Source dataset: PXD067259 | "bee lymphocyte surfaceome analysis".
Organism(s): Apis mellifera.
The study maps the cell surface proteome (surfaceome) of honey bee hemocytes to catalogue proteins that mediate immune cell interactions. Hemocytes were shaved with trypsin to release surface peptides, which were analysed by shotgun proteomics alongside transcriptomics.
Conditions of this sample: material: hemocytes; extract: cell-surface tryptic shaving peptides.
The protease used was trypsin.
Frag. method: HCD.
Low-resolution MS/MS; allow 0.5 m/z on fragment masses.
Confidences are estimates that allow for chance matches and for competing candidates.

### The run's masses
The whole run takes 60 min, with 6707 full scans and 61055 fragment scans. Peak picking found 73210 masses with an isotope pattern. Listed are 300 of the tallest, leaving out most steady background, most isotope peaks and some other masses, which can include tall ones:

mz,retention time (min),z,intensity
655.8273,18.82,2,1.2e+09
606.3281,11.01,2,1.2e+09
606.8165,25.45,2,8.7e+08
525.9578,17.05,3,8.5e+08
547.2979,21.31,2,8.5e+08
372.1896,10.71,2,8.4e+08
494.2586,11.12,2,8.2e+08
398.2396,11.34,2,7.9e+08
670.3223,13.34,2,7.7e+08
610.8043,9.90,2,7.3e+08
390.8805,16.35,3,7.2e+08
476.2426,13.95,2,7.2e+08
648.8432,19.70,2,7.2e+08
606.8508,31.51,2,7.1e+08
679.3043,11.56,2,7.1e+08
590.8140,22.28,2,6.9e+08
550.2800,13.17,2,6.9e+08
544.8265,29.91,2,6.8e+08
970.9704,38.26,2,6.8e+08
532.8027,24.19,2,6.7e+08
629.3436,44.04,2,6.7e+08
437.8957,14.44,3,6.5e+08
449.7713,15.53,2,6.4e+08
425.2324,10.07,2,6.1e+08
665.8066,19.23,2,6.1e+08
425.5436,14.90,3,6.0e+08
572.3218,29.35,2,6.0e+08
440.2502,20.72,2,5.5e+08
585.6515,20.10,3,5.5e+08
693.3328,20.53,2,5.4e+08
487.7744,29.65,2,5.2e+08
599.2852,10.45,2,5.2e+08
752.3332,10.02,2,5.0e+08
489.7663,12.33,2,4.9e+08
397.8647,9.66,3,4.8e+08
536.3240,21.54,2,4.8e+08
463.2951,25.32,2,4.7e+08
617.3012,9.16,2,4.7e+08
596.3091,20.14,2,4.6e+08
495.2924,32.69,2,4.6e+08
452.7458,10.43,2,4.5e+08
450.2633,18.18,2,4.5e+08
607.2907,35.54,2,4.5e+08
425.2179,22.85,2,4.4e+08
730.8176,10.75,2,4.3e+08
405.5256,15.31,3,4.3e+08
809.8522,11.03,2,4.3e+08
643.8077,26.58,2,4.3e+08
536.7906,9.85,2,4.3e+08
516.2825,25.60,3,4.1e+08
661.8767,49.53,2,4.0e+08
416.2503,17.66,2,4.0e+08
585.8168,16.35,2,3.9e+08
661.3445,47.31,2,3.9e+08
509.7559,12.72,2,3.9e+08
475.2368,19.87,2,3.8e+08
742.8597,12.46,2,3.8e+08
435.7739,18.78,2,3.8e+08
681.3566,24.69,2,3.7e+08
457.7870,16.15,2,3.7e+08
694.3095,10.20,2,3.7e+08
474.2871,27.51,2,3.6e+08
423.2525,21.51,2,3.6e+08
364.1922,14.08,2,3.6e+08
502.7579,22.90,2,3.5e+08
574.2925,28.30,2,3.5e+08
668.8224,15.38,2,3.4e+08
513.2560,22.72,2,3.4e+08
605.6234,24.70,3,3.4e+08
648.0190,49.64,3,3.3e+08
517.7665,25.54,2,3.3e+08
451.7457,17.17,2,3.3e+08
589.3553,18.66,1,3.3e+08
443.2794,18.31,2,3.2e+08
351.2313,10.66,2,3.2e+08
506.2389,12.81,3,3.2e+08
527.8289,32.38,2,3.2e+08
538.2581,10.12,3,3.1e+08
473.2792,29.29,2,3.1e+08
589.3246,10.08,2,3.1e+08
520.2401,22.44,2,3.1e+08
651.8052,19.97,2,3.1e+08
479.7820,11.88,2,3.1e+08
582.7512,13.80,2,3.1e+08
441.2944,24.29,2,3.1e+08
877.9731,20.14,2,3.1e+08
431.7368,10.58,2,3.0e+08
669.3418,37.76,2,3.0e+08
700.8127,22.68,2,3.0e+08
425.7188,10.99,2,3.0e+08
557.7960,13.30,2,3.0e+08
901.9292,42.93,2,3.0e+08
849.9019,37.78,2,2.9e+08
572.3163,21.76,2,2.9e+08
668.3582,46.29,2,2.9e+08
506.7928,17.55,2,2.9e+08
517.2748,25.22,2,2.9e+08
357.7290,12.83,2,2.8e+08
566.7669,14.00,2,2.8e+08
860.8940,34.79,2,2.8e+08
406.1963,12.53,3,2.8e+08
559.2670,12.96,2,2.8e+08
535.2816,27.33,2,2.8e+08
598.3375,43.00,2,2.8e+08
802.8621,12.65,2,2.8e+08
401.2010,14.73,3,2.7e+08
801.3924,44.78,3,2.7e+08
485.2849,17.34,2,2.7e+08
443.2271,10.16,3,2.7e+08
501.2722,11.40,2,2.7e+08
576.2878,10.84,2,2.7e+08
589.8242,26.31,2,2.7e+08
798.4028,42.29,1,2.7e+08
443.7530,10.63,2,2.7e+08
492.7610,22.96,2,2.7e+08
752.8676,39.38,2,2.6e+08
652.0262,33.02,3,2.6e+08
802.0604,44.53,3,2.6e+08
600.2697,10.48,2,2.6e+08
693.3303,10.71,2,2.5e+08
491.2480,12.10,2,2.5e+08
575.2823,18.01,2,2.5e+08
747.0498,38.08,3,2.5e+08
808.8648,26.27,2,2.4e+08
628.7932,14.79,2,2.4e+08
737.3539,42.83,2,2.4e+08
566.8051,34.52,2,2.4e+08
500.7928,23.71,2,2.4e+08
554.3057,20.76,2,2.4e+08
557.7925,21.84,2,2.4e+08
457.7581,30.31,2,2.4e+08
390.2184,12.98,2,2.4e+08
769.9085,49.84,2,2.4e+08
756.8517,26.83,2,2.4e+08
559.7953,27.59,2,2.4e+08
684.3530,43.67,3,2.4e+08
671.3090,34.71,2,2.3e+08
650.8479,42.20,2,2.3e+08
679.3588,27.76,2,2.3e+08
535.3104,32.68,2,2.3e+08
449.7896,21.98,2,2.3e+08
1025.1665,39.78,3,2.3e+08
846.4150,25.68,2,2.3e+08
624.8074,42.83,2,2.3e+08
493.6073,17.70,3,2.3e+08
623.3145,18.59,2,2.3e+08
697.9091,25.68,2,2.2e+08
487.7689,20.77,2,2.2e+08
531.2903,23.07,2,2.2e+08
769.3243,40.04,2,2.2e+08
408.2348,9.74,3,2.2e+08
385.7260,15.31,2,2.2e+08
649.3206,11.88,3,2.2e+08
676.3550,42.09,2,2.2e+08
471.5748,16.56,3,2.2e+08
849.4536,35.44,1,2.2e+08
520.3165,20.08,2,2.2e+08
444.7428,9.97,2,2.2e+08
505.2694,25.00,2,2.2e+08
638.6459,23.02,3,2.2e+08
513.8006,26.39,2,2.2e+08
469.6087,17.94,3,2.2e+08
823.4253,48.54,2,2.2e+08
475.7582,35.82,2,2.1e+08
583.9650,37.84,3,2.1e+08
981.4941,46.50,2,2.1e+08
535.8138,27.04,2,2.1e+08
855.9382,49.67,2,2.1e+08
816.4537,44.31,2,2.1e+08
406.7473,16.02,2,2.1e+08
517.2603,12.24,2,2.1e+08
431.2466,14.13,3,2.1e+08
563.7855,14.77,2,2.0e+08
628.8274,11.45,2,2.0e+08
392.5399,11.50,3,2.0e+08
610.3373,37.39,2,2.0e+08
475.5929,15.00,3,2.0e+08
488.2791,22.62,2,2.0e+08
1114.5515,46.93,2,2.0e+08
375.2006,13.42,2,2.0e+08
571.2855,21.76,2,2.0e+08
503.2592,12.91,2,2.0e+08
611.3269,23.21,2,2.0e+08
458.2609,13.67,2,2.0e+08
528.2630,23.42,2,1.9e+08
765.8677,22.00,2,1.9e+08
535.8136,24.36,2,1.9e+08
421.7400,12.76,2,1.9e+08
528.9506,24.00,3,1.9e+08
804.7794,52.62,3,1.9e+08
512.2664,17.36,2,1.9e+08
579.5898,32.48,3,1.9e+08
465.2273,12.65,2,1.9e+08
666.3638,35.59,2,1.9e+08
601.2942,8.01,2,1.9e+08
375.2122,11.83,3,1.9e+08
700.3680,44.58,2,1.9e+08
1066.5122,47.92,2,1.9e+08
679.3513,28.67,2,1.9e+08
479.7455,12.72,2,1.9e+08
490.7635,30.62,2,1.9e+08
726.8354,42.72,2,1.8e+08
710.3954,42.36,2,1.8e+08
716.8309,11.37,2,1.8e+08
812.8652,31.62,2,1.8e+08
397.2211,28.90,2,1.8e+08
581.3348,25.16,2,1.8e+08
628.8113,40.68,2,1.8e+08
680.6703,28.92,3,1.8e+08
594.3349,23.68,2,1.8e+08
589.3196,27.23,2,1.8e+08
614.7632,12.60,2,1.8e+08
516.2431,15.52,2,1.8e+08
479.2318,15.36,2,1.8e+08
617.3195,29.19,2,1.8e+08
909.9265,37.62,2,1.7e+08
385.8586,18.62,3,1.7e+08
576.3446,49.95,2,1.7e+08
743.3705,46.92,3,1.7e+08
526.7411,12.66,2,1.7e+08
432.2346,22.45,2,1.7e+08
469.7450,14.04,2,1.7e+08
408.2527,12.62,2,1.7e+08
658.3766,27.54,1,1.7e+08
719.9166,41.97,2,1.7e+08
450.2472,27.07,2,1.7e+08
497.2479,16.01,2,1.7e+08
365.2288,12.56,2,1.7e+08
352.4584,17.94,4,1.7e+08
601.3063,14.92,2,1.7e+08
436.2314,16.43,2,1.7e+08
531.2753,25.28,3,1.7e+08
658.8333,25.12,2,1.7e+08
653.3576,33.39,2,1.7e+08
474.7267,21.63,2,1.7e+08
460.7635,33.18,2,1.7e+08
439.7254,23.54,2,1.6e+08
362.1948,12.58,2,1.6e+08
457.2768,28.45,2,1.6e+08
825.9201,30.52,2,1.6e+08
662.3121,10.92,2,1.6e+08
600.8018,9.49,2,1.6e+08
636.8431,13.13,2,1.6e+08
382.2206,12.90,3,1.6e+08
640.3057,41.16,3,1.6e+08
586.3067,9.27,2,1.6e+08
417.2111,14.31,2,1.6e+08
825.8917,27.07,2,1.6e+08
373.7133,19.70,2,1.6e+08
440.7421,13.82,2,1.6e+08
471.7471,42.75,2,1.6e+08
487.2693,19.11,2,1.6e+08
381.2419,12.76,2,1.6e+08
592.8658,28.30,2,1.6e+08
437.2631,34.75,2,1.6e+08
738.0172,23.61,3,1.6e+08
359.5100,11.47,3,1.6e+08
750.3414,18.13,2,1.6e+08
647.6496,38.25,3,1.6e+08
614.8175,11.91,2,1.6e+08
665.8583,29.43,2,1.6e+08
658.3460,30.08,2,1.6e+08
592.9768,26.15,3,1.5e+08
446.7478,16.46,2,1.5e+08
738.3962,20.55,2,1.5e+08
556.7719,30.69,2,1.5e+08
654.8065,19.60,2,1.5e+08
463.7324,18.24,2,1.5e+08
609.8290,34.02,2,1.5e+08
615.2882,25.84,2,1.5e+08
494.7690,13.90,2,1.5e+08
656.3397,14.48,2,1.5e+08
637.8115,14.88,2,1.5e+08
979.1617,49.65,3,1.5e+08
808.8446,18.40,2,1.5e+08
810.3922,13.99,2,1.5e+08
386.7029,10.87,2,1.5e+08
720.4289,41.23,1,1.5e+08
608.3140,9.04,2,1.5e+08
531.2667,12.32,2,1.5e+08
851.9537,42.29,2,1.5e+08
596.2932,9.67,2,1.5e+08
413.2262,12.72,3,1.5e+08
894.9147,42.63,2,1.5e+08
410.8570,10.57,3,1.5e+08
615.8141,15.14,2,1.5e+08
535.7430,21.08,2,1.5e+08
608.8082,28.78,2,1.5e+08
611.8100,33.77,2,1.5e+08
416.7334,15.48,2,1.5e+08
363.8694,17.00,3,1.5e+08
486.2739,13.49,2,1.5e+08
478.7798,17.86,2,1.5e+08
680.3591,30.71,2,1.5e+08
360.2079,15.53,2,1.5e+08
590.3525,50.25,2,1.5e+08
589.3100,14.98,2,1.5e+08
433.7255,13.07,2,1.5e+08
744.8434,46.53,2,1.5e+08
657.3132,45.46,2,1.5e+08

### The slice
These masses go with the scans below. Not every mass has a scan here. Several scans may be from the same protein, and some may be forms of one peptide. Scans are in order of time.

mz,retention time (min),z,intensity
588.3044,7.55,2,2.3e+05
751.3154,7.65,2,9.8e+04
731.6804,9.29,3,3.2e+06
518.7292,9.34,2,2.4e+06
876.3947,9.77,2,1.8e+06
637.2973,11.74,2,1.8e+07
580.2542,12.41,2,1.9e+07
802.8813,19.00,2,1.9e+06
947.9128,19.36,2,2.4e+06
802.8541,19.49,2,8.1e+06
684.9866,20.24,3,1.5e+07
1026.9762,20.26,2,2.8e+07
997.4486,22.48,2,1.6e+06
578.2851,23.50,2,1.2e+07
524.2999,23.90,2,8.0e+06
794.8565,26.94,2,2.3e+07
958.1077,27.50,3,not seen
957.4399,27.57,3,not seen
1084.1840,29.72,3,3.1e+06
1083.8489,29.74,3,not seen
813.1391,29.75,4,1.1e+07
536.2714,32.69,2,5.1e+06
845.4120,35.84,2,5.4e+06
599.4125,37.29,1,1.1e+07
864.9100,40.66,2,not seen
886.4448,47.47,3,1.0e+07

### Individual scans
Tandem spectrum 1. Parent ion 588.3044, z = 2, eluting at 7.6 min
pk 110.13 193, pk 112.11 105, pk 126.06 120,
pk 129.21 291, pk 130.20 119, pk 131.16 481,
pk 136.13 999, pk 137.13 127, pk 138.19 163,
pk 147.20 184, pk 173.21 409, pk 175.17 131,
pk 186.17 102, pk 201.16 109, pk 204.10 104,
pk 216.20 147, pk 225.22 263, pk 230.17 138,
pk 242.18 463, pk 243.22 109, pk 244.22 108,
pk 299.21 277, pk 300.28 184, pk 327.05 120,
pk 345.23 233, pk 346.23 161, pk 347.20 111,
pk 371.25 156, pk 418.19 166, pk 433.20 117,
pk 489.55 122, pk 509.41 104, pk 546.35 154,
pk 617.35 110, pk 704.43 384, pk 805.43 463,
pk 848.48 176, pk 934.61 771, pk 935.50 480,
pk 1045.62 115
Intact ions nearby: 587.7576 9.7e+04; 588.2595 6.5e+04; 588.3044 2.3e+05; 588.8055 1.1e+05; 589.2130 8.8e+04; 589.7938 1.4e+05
Proposed peptide: LQETSAQATAR
Confidence: 99%
Explained peaks: 175.17 is y1, 225.22 is b2-NH3, 242.18 is b2, 347.20 is y3, 371.25 is b3, 418.19 is y4, 546.35 is y5, 617.35 is y6, 704.43 is y7, 805.43 is y8, 934.61 is y9, 935.50 is y9 isotope, 1045.62 is y10-NH3

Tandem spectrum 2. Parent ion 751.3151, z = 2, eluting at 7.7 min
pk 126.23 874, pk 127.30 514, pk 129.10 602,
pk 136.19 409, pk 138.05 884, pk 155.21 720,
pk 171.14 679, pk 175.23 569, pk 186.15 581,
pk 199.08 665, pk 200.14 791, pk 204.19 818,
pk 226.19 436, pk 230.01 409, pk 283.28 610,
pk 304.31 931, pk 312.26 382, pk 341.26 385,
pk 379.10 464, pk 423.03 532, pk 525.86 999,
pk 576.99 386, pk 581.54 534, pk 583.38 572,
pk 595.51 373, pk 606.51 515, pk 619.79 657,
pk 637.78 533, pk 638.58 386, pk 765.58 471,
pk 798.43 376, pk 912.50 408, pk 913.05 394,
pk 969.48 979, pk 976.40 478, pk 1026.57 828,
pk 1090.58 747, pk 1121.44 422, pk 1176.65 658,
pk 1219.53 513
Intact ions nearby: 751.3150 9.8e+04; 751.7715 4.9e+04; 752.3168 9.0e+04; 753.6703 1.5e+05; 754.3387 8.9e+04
Proposed peptide: GPQEGGPPEM[+15.9949]SDER
Confidence: 90%
Explained peaks: 155.21 is b2, 175.23 is y1, 283.28 is b3, 304.31 is y2, 976.40 is y8, 1090.58 is y10, 1219.53 is y11

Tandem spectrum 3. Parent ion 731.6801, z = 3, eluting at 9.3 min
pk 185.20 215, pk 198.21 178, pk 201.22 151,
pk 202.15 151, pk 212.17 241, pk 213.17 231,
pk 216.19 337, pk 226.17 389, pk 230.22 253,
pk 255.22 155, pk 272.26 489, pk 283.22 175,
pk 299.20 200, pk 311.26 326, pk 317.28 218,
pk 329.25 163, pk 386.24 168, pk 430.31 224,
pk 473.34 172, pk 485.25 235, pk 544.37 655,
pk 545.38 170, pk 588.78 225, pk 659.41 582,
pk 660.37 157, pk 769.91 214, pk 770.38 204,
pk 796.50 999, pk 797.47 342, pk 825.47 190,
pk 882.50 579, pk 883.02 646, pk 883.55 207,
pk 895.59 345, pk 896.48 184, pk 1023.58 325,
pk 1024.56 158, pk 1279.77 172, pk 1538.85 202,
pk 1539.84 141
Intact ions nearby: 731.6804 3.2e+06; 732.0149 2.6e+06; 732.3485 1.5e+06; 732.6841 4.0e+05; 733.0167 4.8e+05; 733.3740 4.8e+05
Proposed peptide: LSQTPQGSDQQQVHDASNPR
Confidence: 99%
Explained peaks: 201.22 is b2, 255.22 is y2-NH3, 272.26 is y2, 311.26 is b3-H2O, 329.25 is b3, 386.24 is y3, 430.31 is b4, 473.34 is y4, 544.37 is y5, 545.38 is y5 isotope, 588.78 is y16^3, 659.41 is y6, 660.37 is y6 isotope, 769.91 is y14^2, 796.50 is y7, 797.47 is y7 isotope, 882.50 is y16^2, 895.59 is y8, 1023.58 is y9, 1279.77 is y11, 1538.85 is y14, 1539.84 is y14 isotope

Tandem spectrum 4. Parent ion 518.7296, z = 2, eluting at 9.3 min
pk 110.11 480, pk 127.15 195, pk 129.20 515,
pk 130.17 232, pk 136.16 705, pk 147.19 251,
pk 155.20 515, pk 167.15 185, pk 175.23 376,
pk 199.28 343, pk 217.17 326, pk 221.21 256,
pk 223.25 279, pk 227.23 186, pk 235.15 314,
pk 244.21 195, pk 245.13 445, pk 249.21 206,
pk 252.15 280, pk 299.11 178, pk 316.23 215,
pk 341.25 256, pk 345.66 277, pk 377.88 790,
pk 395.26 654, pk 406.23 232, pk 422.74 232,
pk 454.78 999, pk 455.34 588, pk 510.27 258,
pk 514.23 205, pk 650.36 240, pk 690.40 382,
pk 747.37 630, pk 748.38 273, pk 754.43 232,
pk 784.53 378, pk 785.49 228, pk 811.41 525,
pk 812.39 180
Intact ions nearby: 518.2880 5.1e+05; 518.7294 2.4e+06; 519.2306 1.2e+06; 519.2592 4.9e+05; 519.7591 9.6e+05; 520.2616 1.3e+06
Proposed peptide: GAPGPM[+15.9949]DYGR
Confidence: 99%
Explained peaks: 129.20 is b2, 136.16 is imm(Y), 175.23 is y1, 377.88 is y6^2, 395.26 is y3, 406.23 is y7^2, 454.78 is y8^2, 510.27 is y4, 754.43 is y6, 811.41 is y7, 812.39 is y7 isotope

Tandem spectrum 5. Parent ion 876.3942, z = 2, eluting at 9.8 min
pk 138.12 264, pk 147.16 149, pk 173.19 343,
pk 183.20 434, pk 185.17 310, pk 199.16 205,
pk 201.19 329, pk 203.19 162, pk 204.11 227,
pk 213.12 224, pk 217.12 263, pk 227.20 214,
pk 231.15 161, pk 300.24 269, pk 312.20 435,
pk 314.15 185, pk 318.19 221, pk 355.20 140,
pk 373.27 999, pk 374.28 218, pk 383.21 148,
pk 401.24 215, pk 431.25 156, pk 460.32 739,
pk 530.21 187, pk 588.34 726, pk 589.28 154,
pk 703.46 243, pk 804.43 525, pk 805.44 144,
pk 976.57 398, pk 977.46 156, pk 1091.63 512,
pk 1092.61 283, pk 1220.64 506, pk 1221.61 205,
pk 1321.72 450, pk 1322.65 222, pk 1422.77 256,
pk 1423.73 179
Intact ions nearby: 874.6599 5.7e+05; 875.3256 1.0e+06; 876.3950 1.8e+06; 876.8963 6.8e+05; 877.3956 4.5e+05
Proposed peptide: LSETTEDTATDGASPEK
Confidence: 99%
Explained peaks: 147.16 is y1, 173.19 is a2, 183.20 is b2-H2O, 201.19 is b2, 312.20 is b3-H2O, 355.20 is y3-H2O, 373.27 is y3, 374.28 is y3 isotope, 431.25 is b4, 460.32 is y4, 588.34 is y6, 589.28 is y6 isotope, 703.46 is y7, 804.43 is y8, 805.44 is y8 isotope, 976.57 is y10, 977.46 is y10 isotope, 1091.63 is y11, 1092.61 is y11 isotope, 1220.64 is y12, 1321.72 is y13, 1322.65 is y13 isotope, 1422.77 is y14, 1423.73 is y14 isotope

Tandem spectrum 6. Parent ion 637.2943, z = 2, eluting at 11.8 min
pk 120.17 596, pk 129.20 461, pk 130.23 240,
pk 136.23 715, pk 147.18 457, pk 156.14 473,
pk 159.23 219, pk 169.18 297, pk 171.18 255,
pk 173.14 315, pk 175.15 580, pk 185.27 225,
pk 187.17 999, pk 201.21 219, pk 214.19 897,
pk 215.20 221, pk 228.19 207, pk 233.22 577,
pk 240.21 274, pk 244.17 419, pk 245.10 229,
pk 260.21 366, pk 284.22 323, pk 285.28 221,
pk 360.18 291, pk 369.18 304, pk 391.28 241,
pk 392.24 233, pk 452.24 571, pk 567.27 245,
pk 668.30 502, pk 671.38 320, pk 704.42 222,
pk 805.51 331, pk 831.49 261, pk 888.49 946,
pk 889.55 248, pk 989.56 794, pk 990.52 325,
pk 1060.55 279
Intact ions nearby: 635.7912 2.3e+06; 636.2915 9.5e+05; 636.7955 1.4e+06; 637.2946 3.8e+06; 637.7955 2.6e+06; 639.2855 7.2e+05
Proposed peptide: GGVATGYTDYNR
Confidence: 99%
Explained peaks: 136.23 is imm(Y), 175.15 is y1, 214.19 is b3, 452.24 is y3, 567.27 is y4, 668.30 is y5, 831.49 is y6, 888.49 is y7, 889.55 is y7 isotope, 989.56 is y8, 990.52 is y8 isotope, 1060.55 is y9

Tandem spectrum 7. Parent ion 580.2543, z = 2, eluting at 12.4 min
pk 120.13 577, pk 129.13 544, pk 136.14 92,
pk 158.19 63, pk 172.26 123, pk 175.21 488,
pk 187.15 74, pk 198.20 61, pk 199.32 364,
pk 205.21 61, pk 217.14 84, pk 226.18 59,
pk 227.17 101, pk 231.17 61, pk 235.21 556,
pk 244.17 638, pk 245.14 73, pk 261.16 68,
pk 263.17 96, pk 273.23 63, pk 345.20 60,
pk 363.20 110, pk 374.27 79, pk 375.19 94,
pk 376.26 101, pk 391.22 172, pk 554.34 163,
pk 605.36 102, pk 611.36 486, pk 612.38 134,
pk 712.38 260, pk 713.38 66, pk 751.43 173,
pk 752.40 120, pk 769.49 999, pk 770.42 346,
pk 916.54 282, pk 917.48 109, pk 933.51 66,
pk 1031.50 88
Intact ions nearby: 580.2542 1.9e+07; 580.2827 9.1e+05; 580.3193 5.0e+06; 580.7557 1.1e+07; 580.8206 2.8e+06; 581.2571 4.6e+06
Proposed peptide: GADFGTGYTDR
Confidence: 99%
Explained peaks: 120.13 is imm(F), 129.13 is b2, 136.14 is imm(Y), 158.19 is y1-NH3, 175.21 is y1, 226.18 is b3-H2O, 227.17 is b3-NH3, 244.17 is b3, 273.23 is y2-NH3, 363.20 is a4, 374.27 is y3-NH3, 376.26 is y7-H2O^2, 391.22 is y3 or b4, 554.34 is y4, 611.36 is y5, 612.38 is y5 isotope, 712.38 is y6, 713.38 is y6 isotope, 751.43 is b8-H2O or y7-H2O, 769.49 is y7, 770.42 is y7 isotope, 916.54 is y8, 917.48 is y8 isotope, 1031.50 is y9

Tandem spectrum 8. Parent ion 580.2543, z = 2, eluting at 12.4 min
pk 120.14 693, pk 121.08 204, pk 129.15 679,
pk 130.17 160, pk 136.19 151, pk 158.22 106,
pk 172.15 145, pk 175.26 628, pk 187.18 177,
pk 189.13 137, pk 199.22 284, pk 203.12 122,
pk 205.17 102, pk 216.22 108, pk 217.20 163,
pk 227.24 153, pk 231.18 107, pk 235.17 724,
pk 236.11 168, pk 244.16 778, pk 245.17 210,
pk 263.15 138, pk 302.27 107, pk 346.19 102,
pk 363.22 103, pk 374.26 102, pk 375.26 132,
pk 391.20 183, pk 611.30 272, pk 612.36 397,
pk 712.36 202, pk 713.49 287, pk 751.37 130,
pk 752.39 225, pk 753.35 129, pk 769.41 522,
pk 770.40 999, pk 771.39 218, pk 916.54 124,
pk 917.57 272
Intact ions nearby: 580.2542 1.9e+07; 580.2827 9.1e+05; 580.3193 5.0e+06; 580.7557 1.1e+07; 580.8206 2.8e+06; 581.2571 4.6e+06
The same precursor as scan 7 and at about the same time. The peaks in common include scan 7's b2, b3, y1, y5, y6, y7 and y8.
Proposed peptide: GADFGTGYTDR
Confidence: 99%
Explained peaks: 120.14 is imm(F), 129.15 is b2, 136.19 is imm(Y), 158.22 is y1-NH3, 175.26 is y1, 216.22 is a3, 244.16 is b3, 363.22 is a4, 374.26 is y3-NH3, 391.20 is y3 or b4, 611.30 is y5, 712.36 is y6, 751.37 is b8-H2O or y7-H2O, 752.39 is y7-NH3, 753.35 is y7-NH3 isotope, 769.41 is y7, 916.54 is y8

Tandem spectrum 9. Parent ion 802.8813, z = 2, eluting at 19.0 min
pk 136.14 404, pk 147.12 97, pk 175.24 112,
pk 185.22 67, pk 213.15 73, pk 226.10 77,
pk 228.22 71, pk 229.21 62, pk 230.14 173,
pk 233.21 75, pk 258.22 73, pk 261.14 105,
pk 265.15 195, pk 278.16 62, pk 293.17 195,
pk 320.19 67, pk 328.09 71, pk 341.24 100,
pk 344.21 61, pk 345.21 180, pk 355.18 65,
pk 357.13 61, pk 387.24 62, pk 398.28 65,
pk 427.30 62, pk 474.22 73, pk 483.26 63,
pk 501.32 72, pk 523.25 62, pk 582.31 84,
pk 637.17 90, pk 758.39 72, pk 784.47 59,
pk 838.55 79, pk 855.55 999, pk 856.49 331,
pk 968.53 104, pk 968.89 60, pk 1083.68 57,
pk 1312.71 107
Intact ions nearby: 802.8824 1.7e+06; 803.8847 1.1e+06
Proposed peptide: YENDDIPQEQVVR
Confidence: 99%
Explained peaks: 175.24 is y1, 265.15 is a2, 293.17 is b2, 355.18 is y3-H2O, 483.26 is y4-H2O, 501.32 is y4, 637.17 is b5, 758.39 is y6, 838.55 is y7-NH3, 855.55 is y7, 856.49 is y7 isotope, 968.53 is y8, 1083.68 is y9, 1312.71 is y11

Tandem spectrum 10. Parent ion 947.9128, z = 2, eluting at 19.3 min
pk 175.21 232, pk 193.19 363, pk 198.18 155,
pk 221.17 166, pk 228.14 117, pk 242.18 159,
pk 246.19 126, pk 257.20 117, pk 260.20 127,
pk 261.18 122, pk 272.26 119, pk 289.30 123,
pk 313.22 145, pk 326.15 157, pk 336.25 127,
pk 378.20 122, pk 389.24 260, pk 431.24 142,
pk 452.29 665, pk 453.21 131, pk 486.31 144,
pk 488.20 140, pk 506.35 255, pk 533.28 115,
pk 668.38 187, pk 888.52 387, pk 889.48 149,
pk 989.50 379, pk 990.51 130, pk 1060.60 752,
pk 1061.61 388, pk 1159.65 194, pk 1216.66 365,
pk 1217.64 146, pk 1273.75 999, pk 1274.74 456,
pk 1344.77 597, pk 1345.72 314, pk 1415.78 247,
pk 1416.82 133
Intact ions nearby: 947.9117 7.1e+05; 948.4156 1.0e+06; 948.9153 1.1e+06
Against scan 6, this peptide measures about 621.24 Da heavier. Recurring here: scan 6's y1, y3, y5, y7, y8 and y9.
Proposed peptide: GYDGSAAGGVATGYTDYNR
Confidence: 99%
Explained peaks: 175.21 is y1, 193.19 is a2, 221.17 is b2, 272.26 is y2-NH3, 289.30 is y2, 336.25 is b3, 452.29 is y3, 453.21 is y3 isotope, 533.28 is b6-H2O, 668.38 is y5, 888.52 is y7, 889.48 is y7 isotope, 989.50 is y8, 990.51 is y8 isotope, 1060.60 is y9, 1061.61 is y9 isotope, 1159.65 is y10, 1216.66 is y11, 1217.64 is y11 isotope, 1273.75 is y12, 1274.74 is y12 isotope, 1344.77 is y13, 1345.72 is y13 isotope, 1415.78 is y14, 1416.82 is y14 isotope

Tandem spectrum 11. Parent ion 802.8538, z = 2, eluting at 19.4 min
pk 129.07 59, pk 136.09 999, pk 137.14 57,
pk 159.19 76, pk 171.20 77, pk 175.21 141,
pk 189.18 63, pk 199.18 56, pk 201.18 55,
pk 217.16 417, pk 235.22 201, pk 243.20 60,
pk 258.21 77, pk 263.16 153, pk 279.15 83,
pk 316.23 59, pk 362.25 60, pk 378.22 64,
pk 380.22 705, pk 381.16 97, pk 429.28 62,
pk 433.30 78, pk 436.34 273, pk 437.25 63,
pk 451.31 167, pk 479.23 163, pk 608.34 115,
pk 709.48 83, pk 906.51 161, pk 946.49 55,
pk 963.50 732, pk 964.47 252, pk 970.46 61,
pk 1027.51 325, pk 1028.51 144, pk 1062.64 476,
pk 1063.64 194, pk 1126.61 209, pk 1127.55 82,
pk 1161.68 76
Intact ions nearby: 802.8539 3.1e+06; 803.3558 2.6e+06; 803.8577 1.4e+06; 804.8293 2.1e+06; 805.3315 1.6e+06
Proposed peptide: TDYVVGGGM[+15.9949]TGDFNR
Confidence: 99%
Explained peaks: 136.09 is imm(Y), 175.21 is y1, 189.18 is a2, 199.18 is b2-H2O, 217.16 is b2, 362.25 is b3-H2O, 380.22 is b3, 381.16 is b3 isotope, 436.34 is y3, 437.25 is y3 isotope, 451.31 is a4, 479.23 is b4, 608.34 is y5, 709.48 is y6, 970.46 is y9, 1027.51 is y10, 1028.51 is y10 isotope, 1126.61 is y11, 1127.55 is y11 isotope

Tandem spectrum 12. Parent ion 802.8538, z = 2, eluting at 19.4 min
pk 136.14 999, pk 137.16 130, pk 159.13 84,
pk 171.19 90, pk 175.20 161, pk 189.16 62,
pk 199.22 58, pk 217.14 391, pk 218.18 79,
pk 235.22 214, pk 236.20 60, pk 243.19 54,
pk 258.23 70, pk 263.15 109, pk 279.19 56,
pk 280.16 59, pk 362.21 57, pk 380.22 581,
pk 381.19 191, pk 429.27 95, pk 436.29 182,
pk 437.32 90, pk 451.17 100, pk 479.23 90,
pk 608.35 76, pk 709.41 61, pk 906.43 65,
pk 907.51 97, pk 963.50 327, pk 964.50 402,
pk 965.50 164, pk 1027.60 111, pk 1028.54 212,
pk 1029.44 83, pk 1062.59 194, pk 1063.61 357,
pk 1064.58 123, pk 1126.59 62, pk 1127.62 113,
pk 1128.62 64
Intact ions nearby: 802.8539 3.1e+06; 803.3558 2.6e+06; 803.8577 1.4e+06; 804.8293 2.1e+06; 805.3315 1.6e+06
The same precursor as scan 11 and at about the same time. Recurring here: scan 11's b3, b4, y1, y3, y5, y6, y10 and y11.
Proposed peptide: TDYVVGGGM[+15.9949]TGDFNR
Confidence: 99%
Explained peaks: 136.14 is imm(Y), 175.20 is y1, 189.16 is a2, 199.22 is b2-H2O, 217.14 is b2, 362.21 is b3-H2O, 380.22 is b3, 381.19 is b3 isotope, 436.29 is y3, 479.23 is b4, 608.35 is y5, 709.41 is y6, 1027.60 is y10, 1126.59 is y11

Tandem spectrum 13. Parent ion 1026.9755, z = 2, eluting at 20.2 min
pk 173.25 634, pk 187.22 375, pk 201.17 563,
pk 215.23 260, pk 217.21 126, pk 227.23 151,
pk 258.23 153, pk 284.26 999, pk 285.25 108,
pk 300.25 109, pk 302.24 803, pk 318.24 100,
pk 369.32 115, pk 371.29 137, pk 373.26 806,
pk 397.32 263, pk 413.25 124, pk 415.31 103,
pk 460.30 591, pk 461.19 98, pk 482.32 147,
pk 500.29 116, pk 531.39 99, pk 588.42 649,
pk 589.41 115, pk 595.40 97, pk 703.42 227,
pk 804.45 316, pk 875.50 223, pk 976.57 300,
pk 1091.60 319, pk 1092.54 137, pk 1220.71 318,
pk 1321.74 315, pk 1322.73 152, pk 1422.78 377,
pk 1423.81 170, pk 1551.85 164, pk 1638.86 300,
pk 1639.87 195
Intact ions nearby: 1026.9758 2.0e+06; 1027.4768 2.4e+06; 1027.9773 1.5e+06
Compared with scan 5, this peptide measures about 301.16 Da heavier. Shared peaks include that scan's y6, y7, y8, y10, y11, y12, y13 and y14.
Proposed peptide: SITLSETTEDTATDGASPEK
Confidence: 99%
Explained peaks: 173.25 is a2, 201.17 is b2, 258.23 is y2-H2O, 284.26 is b3-H2O, 302.24 is b3, 373.26 is y3, 397.32 is b4-H2O, 415.31 is b4, 460.30 is y4, 461.19 is y4 isotope, 531.39 is y5, 588.42 is y6, 589.41 is y6 isotope, 703.42 is y7, 804.45 is y8, 875.50 is y9, 976.57 is y10, 1091.60 is y11, 1092.54 is y11 isotope, 1220.71 is y12, 1321.74 is y13, 1322.73 is y13 isotope, 1422.78 is y14, 1423.81 is y14 isotope, 1551.85 is y15, 1638.86 is y16, 1639.87 is y16 isotope

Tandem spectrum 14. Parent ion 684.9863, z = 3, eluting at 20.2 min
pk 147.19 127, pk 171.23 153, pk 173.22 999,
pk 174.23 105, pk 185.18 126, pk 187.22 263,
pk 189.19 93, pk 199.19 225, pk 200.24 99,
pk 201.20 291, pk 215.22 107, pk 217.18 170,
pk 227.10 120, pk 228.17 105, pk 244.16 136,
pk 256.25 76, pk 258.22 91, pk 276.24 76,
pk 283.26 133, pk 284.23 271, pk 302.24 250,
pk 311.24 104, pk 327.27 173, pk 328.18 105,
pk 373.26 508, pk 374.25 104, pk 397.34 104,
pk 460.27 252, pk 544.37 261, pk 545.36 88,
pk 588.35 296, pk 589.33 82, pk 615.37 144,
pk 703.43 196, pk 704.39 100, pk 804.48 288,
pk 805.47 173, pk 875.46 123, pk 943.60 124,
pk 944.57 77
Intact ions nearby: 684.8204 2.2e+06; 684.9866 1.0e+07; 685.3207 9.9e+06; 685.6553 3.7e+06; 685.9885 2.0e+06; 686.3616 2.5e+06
Same neutral mass as scan 13, at another charge and at about the same time. Shared peaks include that scan's b2, b3, y3, y4, y6, y7, y8 and y9.
Proposed peptide: SITLSETTEDTATDGASPEK
Confidence: 99%
Explained peaks: 147.19 is y1, 173.22 is a2, 187.22 is y3^2, 201.20 is b2, 258.22 is y2-H2O, 276.24 is y2, 284.23 is b3-H2O, 302.24 is b3, 373.26 is y3, 374.25 is y3 isotope, 397.34 is b4-H2O, 460.27 is y4, 588.35 is y6, 589.33 is y6 isotope, 703.43 is y7, 704.39 is y7 isotope, 804.48 is y8, 805.47 is y8 isotope, 875.46 is y9

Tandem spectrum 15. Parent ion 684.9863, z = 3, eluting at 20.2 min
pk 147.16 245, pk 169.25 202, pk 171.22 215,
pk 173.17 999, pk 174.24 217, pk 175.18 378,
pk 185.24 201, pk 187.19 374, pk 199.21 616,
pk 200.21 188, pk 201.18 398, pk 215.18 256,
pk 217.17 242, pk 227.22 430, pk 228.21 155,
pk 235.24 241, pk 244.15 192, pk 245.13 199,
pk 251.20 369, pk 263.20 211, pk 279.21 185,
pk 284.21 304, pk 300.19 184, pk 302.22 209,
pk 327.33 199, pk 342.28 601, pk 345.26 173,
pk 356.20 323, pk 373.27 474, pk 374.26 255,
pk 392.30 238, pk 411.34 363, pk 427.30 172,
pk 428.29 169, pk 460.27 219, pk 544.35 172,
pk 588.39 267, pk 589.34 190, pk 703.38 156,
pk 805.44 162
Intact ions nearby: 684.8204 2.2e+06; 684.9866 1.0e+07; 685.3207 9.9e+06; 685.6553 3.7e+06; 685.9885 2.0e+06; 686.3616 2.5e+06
The same precursor as scan 14 and at about the same time. The peaks in common include scan 14's b2, b3, y1, y3, y3^2, y4, y6 and y7.
Proposed peptide: SITLSETTEDTATDGASPEK
Confidence: 90%
Explained peaks: 147.16 is y1, 173.17 is a2, 187.19 is y3^2, 201.18 is b2, 284.21 is b3-H2O, 302.22 is b3, 356.20 is y3-NH3, 373.27 is y3, 460.27 is y4, 588.39 is y6, 703.38 is y7, 805.44 is a8

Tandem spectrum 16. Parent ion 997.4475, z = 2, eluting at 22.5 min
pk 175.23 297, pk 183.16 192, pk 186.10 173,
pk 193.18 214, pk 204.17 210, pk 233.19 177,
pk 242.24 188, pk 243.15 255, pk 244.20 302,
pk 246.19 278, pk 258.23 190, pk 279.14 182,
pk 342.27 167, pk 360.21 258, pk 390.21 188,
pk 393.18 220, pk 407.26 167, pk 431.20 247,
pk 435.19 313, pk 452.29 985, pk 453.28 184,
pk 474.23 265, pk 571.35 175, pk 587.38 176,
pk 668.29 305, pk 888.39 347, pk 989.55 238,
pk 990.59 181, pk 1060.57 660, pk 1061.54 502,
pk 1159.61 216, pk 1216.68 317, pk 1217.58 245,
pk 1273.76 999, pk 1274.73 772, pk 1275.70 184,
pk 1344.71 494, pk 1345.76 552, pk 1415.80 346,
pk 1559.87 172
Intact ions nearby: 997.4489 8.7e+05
Relative to scan 10, this peptide measures about 99.07 Da heavier. The peaks in common include that scan's y7, y8, y9, y10, y11, y12, y13 and y14. Moved by the same mass: scan 10's b3 to 435.19 (b4 here).
Proposed peptide: VGYDGSAAGGVATGYTDYNR
Confidence: 99%
Explained peaks: 175.23 is y1, 407.26 is a4, 435.19 is b4, 452.29 is y3, 453.28 is y3 isotope, 474.23 is b5-H2O, 571.35 is y10-H2O^2, 668.29 is y5, 888.39 is y7, 989.55 is y8, 990.59 is y8 isotope, 1060.57 is y9, 1061.54 is y9 isotope, 1159.61 is y10, 1216.68 is y11, 1217.58 is y11 isotope, 1273.76 is y12, 1274.73 is y12 isotope, 1344.71 is y13, 1415.80 is y14, 1559.87 is y16

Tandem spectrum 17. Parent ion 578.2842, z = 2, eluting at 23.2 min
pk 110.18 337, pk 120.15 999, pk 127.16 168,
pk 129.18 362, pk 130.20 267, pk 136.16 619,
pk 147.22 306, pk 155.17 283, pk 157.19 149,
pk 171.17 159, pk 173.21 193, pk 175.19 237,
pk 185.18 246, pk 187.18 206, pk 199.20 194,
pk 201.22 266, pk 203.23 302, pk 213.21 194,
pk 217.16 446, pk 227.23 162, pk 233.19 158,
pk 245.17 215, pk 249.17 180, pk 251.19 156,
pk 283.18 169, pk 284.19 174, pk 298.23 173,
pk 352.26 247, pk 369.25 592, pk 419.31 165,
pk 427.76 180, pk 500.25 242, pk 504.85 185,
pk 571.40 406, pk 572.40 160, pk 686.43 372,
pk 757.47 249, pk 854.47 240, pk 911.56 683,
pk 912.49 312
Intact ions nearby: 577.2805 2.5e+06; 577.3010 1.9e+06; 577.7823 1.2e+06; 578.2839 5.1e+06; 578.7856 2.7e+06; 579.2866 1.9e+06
Proposed peptide: FPGPADAMPPR
Confidence: 99%
Explained peaks: 157.19 is y1-H2O, 175.19 is y1, 217.16 is a2, 227.23 is b2-H2O, 245.17 is b2, 284.19 is b3-H2O, 352.26 is y3-NH3, 369.25 is y3, 427.76 is y8^2, 500.25 is y4, 504.85 is y10^2, 571.40 is y5, 572.40 is y5 isotope, 686.43 is y6, 757.47 is y7, 854.47 is y8, 911.56 is y9, 912.49 is y9 isotope

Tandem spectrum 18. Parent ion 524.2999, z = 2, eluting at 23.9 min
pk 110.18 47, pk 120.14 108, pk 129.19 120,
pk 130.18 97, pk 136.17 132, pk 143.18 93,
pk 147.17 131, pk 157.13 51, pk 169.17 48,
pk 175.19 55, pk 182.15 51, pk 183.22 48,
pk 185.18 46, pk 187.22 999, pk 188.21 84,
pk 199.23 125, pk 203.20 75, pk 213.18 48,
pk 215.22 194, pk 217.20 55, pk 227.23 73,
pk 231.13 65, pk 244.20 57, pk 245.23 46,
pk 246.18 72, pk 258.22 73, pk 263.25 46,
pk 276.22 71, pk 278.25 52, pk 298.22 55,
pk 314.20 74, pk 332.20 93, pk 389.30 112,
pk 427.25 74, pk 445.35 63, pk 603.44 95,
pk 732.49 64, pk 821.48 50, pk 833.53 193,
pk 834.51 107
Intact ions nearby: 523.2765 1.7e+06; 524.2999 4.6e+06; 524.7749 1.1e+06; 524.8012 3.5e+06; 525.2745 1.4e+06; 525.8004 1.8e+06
Proposed peptide: TLTETLLEK
Confidence: 99%
Explained peaks: 129.19 is y1-H2O, 147.17 is y1, 187.22 is a2, 215.22 is b2, 258.22 is y2-H2O, 276.22 is y2, 298.22 is b3-H2O, 389.30 is y3, 427.25 is b4-H2O, 445.35 is b4, 603.44 is y5, 732.49 is y6, 833.53 is y7, 834.51 is y7 isotope

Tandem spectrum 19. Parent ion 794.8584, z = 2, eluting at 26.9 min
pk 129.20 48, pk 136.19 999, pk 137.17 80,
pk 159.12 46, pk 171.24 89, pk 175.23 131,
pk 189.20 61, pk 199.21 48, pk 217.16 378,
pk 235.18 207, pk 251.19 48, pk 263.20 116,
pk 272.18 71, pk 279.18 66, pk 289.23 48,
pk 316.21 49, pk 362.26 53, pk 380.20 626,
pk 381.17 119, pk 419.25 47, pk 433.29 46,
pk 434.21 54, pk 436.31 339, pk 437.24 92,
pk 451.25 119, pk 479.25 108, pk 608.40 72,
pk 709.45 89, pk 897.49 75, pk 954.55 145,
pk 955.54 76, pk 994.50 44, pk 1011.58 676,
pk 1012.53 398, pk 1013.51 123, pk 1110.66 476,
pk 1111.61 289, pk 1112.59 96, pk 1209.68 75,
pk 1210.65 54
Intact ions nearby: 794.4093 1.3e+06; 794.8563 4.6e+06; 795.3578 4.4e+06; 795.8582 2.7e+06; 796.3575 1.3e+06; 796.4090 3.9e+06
Compared with scan 11, this peptide measures about 15.99 Da lighter. Recurring here: scan 11's b2, b3, b4, y1, y3, y5 and y6. Shifted by that mass: that scan's y9 to 954.55, y10 to 1011.58, y11 to 1110.66.
Proposed peptide: TDYVVGGGMTGDFNR
Confidence: 99%
Explained peaks: 136.19 is imm(Y), 175.23 is y1, 189.20 is a2, 199.21 is b2-H2O, 217.16 is b2, 272.18 is y2-NH3, 289.23 is y2, 362.26 is b3-H2O, 380.20 is b3, 381.17 is b3 isotope, 419.25 is y3-NH3, 436.31 is y3, 437.24 is y3 isotope, 451.25 is a4, 479.25 is b4, 608.40 is y5, 709.45 is y6, 897.49 is y8, 954.55 is y9, 955.54 is y9 isotope, 994.50 is y10-NH3, 1011.58 is y10, 1012.53 is y10 isotope, 1110.66 is y11, 1111.61 is y11 isotope, 1209.68 is y12, 1210.65 is y12 isotope

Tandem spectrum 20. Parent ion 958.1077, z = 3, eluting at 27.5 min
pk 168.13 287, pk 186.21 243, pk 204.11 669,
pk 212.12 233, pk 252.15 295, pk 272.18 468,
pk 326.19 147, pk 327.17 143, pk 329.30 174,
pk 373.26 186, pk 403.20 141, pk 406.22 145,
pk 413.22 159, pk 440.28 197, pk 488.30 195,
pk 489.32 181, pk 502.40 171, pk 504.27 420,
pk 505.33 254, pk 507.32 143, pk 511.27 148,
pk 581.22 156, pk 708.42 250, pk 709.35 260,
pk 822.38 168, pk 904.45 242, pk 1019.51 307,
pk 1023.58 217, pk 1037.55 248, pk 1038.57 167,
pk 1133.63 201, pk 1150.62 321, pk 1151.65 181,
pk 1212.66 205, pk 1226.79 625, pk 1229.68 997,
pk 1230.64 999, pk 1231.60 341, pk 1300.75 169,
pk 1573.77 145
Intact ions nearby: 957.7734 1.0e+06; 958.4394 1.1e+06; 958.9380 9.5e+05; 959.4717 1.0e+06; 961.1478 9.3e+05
Proposed peptide: NHNQSQLGSALFGDTAPNNSNSNETPR picked at isotope +2
Confidence: 99%
Explained peaks: 252.15 is b2, 272.18 is y2, 373.26 is y3, 440.28 is b8^2, 502.40 is y4, 581.22 is b5, 709.35 is b6, 822.38 is b7, 904.45 is y8, 1019.51 is b10-H2O, 1037.55 is b10, 1038.57 is b10 isotope, 1133.63 is b11-NH3, 1150.62 is b11, 1151.65 is b11 isotope, 1212.66 is y11-NH3, 1229.68 is y11, 1573.77 is y15

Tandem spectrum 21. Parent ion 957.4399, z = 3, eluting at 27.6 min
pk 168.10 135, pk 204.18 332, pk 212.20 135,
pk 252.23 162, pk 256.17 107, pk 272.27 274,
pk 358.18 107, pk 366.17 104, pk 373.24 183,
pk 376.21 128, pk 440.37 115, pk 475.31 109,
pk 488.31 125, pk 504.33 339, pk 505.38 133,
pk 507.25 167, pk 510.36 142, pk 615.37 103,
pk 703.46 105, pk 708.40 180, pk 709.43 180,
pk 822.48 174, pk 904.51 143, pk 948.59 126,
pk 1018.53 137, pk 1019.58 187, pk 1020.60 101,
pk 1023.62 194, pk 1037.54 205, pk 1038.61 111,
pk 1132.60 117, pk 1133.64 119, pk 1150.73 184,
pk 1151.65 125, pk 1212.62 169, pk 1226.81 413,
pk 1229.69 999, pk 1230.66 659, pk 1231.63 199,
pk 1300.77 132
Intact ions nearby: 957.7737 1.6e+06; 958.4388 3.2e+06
Proposed peptide: NHNQSQLGSALFGDTAPNNSNSNETPR
Confidence: 99%
Explained peaks: 252.23 is b2, 272.27 is y2, 366.17 is b3, 373.24 is y3, 440.37 is b8^2, 615.37 is y11^2, 703.46 is y6, 822.48 is b7, 904.51 is y8, 948.59 is b9-H2O, 1018.53 is y9, 1019.58 is b10-H2O, 1020.60 is b10-H2O isotope, 1037.54 is b10, 1038.61 is b10 isotope, 1132.60 is y10, 1133.64 is b11-NH3, 1150.73 is b11, 1151.65 is b11 isotope, 1212.62 is y11-NH3, 1229.69 is y11, 1230.66 is y11 isotope, 1300.77 is y12

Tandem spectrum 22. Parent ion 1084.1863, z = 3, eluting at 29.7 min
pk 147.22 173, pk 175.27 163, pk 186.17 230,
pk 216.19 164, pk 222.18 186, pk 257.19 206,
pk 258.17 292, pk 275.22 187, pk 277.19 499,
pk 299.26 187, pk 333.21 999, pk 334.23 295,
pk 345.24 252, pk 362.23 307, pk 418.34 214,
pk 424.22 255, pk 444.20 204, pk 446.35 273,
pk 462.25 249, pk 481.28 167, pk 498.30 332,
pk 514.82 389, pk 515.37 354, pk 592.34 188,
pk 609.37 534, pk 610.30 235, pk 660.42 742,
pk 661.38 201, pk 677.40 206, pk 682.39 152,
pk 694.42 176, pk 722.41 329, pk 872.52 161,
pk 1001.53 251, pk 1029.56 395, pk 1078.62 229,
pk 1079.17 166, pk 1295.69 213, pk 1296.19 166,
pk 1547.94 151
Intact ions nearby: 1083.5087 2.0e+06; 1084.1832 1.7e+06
Proposed peptide: RPGSAVPSGGYPPVGGGYTEGYDRPDAYGPPR picked at isotope +1
Confidence: 90%
Explained peaks: 175.27 is y1, 333.21 is b7^2, 514.82 is y9^2, 515.37 is b11^2, 660.42 is y6, 661.38 is y6 isotope, 682.39 is y12^2, 872.52 is y8, 1001.53 is a11, 1029.56 is b11, 1295.69 is b26^2

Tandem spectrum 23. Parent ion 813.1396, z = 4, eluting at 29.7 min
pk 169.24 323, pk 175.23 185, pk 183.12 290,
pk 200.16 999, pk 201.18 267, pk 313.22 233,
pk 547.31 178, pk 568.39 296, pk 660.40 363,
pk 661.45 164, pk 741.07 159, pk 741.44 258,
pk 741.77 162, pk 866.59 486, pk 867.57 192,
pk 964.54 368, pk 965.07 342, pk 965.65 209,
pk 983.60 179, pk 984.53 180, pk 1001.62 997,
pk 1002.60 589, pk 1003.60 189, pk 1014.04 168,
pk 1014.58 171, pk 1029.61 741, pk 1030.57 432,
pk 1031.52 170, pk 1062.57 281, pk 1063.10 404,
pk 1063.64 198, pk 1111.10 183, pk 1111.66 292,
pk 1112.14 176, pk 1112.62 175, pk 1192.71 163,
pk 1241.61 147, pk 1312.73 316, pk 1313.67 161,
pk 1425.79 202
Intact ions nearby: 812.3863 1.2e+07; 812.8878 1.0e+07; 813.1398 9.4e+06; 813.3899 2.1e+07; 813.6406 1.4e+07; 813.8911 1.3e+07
Proposed peptide: RPGSAVPSGGYPPVGGGYTEGYDRPDAYGPPR
Confidence: 90%
Explained peaks: 175.23 is y1, 568.39 is b6, 660.40 is y6, 661.45 is y6 isotope, 741.44 is y21^3, 866.59 is b10, 867.57 is b10 isotope, 964.54 is y18^2, 1001.62 is a11, 1014.04 is y19^2, 1029.61 is b11, 1030.57 is b11 isotope, 1062.57 is y20^2, 1111.10 is y21^2, 1192.71 is y22^2

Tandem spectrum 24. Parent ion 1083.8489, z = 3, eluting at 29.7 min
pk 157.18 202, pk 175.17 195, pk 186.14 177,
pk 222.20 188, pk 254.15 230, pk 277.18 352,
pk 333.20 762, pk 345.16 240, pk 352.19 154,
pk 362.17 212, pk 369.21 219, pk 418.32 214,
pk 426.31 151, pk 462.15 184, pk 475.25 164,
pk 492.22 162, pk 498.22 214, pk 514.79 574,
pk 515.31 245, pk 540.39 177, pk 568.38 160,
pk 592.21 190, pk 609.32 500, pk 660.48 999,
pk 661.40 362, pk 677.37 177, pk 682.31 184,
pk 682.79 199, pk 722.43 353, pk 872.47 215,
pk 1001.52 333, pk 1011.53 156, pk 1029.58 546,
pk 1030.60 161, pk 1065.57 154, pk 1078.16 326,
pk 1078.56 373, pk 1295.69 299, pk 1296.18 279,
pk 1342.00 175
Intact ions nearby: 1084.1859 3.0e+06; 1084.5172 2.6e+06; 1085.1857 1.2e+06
Same neutral mass as scan 23, at another charge and at about the same time. Recurring here: that scan's b6, b11, y1 and y6.
Proposed peptide: RPGSAVPSGGYPPVGGGYTEGYDRPDAYGPPR
Confidence: 90%
Explained peaks: 157.18 is y1-H2O, 175.17 is y1, 254.15 is b2, 333.20 is b7^2, 352.19 is y3-NH3, 369.21 is y3, 426.31 is y4, 514.79 is y9^2, 540.39 is a6, 568.38 is b6, 660.48 is y6, 661.40 is y6 isotope, 682.31 is y12^2, 872.47 is y8, 1001.52 is a11, 1011.53 is b11-H2O or y9-NH3, 1029.58 is b11, 1030.60 is b11 isotope, 1078.16 is parent-H2O^3, 1295.69 is b26^2, 1342.00 is y26^2

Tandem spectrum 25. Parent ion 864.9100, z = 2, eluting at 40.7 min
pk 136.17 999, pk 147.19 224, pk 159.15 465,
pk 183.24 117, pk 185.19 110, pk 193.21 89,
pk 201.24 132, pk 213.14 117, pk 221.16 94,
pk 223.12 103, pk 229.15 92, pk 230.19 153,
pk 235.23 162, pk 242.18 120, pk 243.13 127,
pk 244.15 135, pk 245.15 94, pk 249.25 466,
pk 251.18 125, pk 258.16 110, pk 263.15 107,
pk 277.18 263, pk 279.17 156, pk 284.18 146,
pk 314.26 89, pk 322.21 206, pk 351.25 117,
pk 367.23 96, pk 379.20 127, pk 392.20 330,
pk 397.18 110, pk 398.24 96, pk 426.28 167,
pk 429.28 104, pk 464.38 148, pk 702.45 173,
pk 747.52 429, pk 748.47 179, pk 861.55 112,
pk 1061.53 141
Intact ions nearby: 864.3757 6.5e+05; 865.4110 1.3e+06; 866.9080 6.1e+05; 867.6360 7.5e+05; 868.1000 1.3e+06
Proposed peptide: LYDFEAENPGELGFK
Confidence: 99%
Explained peaks: 136.17 is imm(Y), 147.19 is y1, 249.25 is a2, 277.18 is b2, 351.25 is y3, 392.20 is b3, 464.38 is y4, 747.52 is y7, 748.47 is y7 isotope, 861.55 is y8, 1061.53 is y10 or b9-H2O

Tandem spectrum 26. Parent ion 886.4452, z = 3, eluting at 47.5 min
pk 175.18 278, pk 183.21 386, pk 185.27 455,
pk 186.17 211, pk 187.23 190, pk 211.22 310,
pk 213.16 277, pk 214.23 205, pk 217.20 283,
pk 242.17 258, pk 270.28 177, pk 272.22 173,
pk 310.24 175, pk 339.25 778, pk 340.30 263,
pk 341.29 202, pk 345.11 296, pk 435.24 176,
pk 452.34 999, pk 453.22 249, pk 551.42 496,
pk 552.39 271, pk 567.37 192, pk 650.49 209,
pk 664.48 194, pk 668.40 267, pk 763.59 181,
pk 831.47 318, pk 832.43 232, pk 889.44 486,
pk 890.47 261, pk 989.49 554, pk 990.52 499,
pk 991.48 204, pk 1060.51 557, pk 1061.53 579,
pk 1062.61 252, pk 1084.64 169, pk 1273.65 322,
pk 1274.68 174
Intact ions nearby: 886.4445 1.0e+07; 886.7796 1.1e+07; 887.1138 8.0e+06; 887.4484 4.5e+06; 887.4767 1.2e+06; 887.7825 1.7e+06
Compared with scan 16, the neutral mass is about 663.43 Da heavier. The peaks in common include scan 16's y1, y3, y5, y8, y9 and y12.
Proposed peptide: VLPIQLVGYDGSAAGGVATGYTDYNR
Confidence: 99%
Explained peaks: 175.18 is y1, 185.27 is a2, 213.16 is b2, 272.22 is y2-NH3, 310.24 is b3, 435.24 is y3-NH3, 452.34 is y3, 453.22 is y3 isotope, 551.42 is b5, 567.37 is y4, 664.48 is b6, 668.40 is y5, 763.59 is b7, 831.47 is y6, 989.49 is y8, 1060.51 is y9, 1273.65 is y12, 1274.68 is y12 isotope

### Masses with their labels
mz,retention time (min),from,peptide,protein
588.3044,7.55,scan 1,LQETSAQATAR,Homeobox protein cut-like (A0A7M7MH91)
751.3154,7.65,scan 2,GPQEGGPPEM[+15.9949]SDER,Homeobox protein cut-like (A0A7M7MH91)
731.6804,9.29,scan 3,LSQTPQGSDQQQVHDASNPR,Homeobox protein cut-like (A0A7M7MH91)
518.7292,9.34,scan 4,GAPGPM[+15.9949]DYGR,Spidroin-2 isoform X1 (A0A7M7MP74)
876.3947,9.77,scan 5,LSETTEDTATDGASPEK,Uncharacterized protein LOC551596 (A0A7M7RAW9)
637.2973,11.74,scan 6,GGVATGYTDYNR,Spidroin-2 isoform X1 (A0A7M7MP74)
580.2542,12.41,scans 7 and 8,GADFGTGYTDR,Spidroin-2 isoform X1 (A0A7M7MP74)
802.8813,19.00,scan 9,YENDDIPQEQVVR,Homeobox protein cut-like (A0A7M7MH91)
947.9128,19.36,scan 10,GYDGSAAGGVATGYTDYNR,Spidroin-2 isoform X1 (A0A7M7MP74)
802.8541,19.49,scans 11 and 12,TDYVVGGGM[+15.9949]TGDFNR,Spidroin-2 isoform X1 (A0A7M7MP74)
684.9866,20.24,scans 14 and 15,SITLSETTEDTATDGASPEK,Uncharacterized protein LOC551596 (A0A7M7RAW9)
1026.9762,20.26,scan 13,SITLSETTEDTATDGASPEK,Uncharacterized protein LOC551596 (A0A7M7RAW9)
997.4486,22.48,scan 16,VGYDGSAAGGVATGYTDYNR,Spidroin-2 isoform X1 (A0A7M7MP74)
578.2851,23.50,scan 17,FPGPADAMPPR,Spidroin-2 isoform X1 (A0A7M7MP74)
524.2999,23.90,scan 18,TLTETLLEK,Endophilin-A (A0A7M7MS69)
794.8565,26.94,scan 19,TDYVVGGGMTGDFNR,Spidroin-2 isoform X1 (A0A7M7MP74)
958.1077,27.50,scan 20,NHNQSQLGSALFGDTAPNNSNSNETPR picked at isotope +2,Microtubule-associated protein Jupiter (A0A7M7LK46)
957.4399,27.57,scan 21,NHNQSQLGSALFGDTAPNNSNSNETPR,Microtubule-associated protein Jupiter (A0A7M7LK46)
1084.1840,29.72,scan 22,RPGSAVPSGGYPPVGGGYTEGYDRPDAYGPPR picked at isotope +1,Spidroin-2 isoform X1 (A0A7M7MP74)
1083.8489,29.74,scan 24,RPGSAVPSGGYPPVGGGYTEGYDRPDAYGPPR,Spidroin-2 isoform X1 (A0A7M7MP74)
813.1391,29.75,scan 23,RPGSAVPSGGYPPVGGGYTEGYDRPDAYGPPR,Spidroin-2 isoform X1 (A0A7M7MP74)
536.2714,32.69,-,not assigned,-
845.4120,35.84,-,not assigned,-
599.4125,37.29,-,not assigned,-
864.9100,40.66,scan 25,LYDFEAENPGELGFK,Endophilin-A (A0A7M7MS69)
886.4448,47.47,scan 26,VLPIQLVGYDGSAAGGVATGYTDYNR,Spidroin-2 isoform X1 (A0A7M7MP74)

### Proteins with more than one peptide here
- Scans 1, 2, 3 and 9: 4 peptides of Homeobox protein cut-like (LOC551460, A0A7M7MH91). These scans cover residues 67-86, 143-153, 666-679 and 731-743 of its 1647 residues.
- Scans 4, 6, 7, 8, 10, 11, 12, 16, 17, 19, 22, 23, 24 and 26: 9 peptides of Spidroin-2 isoform X1 (409486, A0A7M7MP74). These scans cover residues 122-147, 156-166, 224-248, 369-400 and 405-415 of its 416 residues.
- Scans 5, 13, 14 and 15: 2 peptides of Uncharacterized protein LOC551596 (551596, A0A7M7RAW9). These scans cover residues 83-102 of its 123 residues.
- Scans 18 and 25: 2 peptides of Endophilin-A (LOC408623, A0A7M7MS69). These scans cover residues 254-262 and 360-374 of its 413 residues.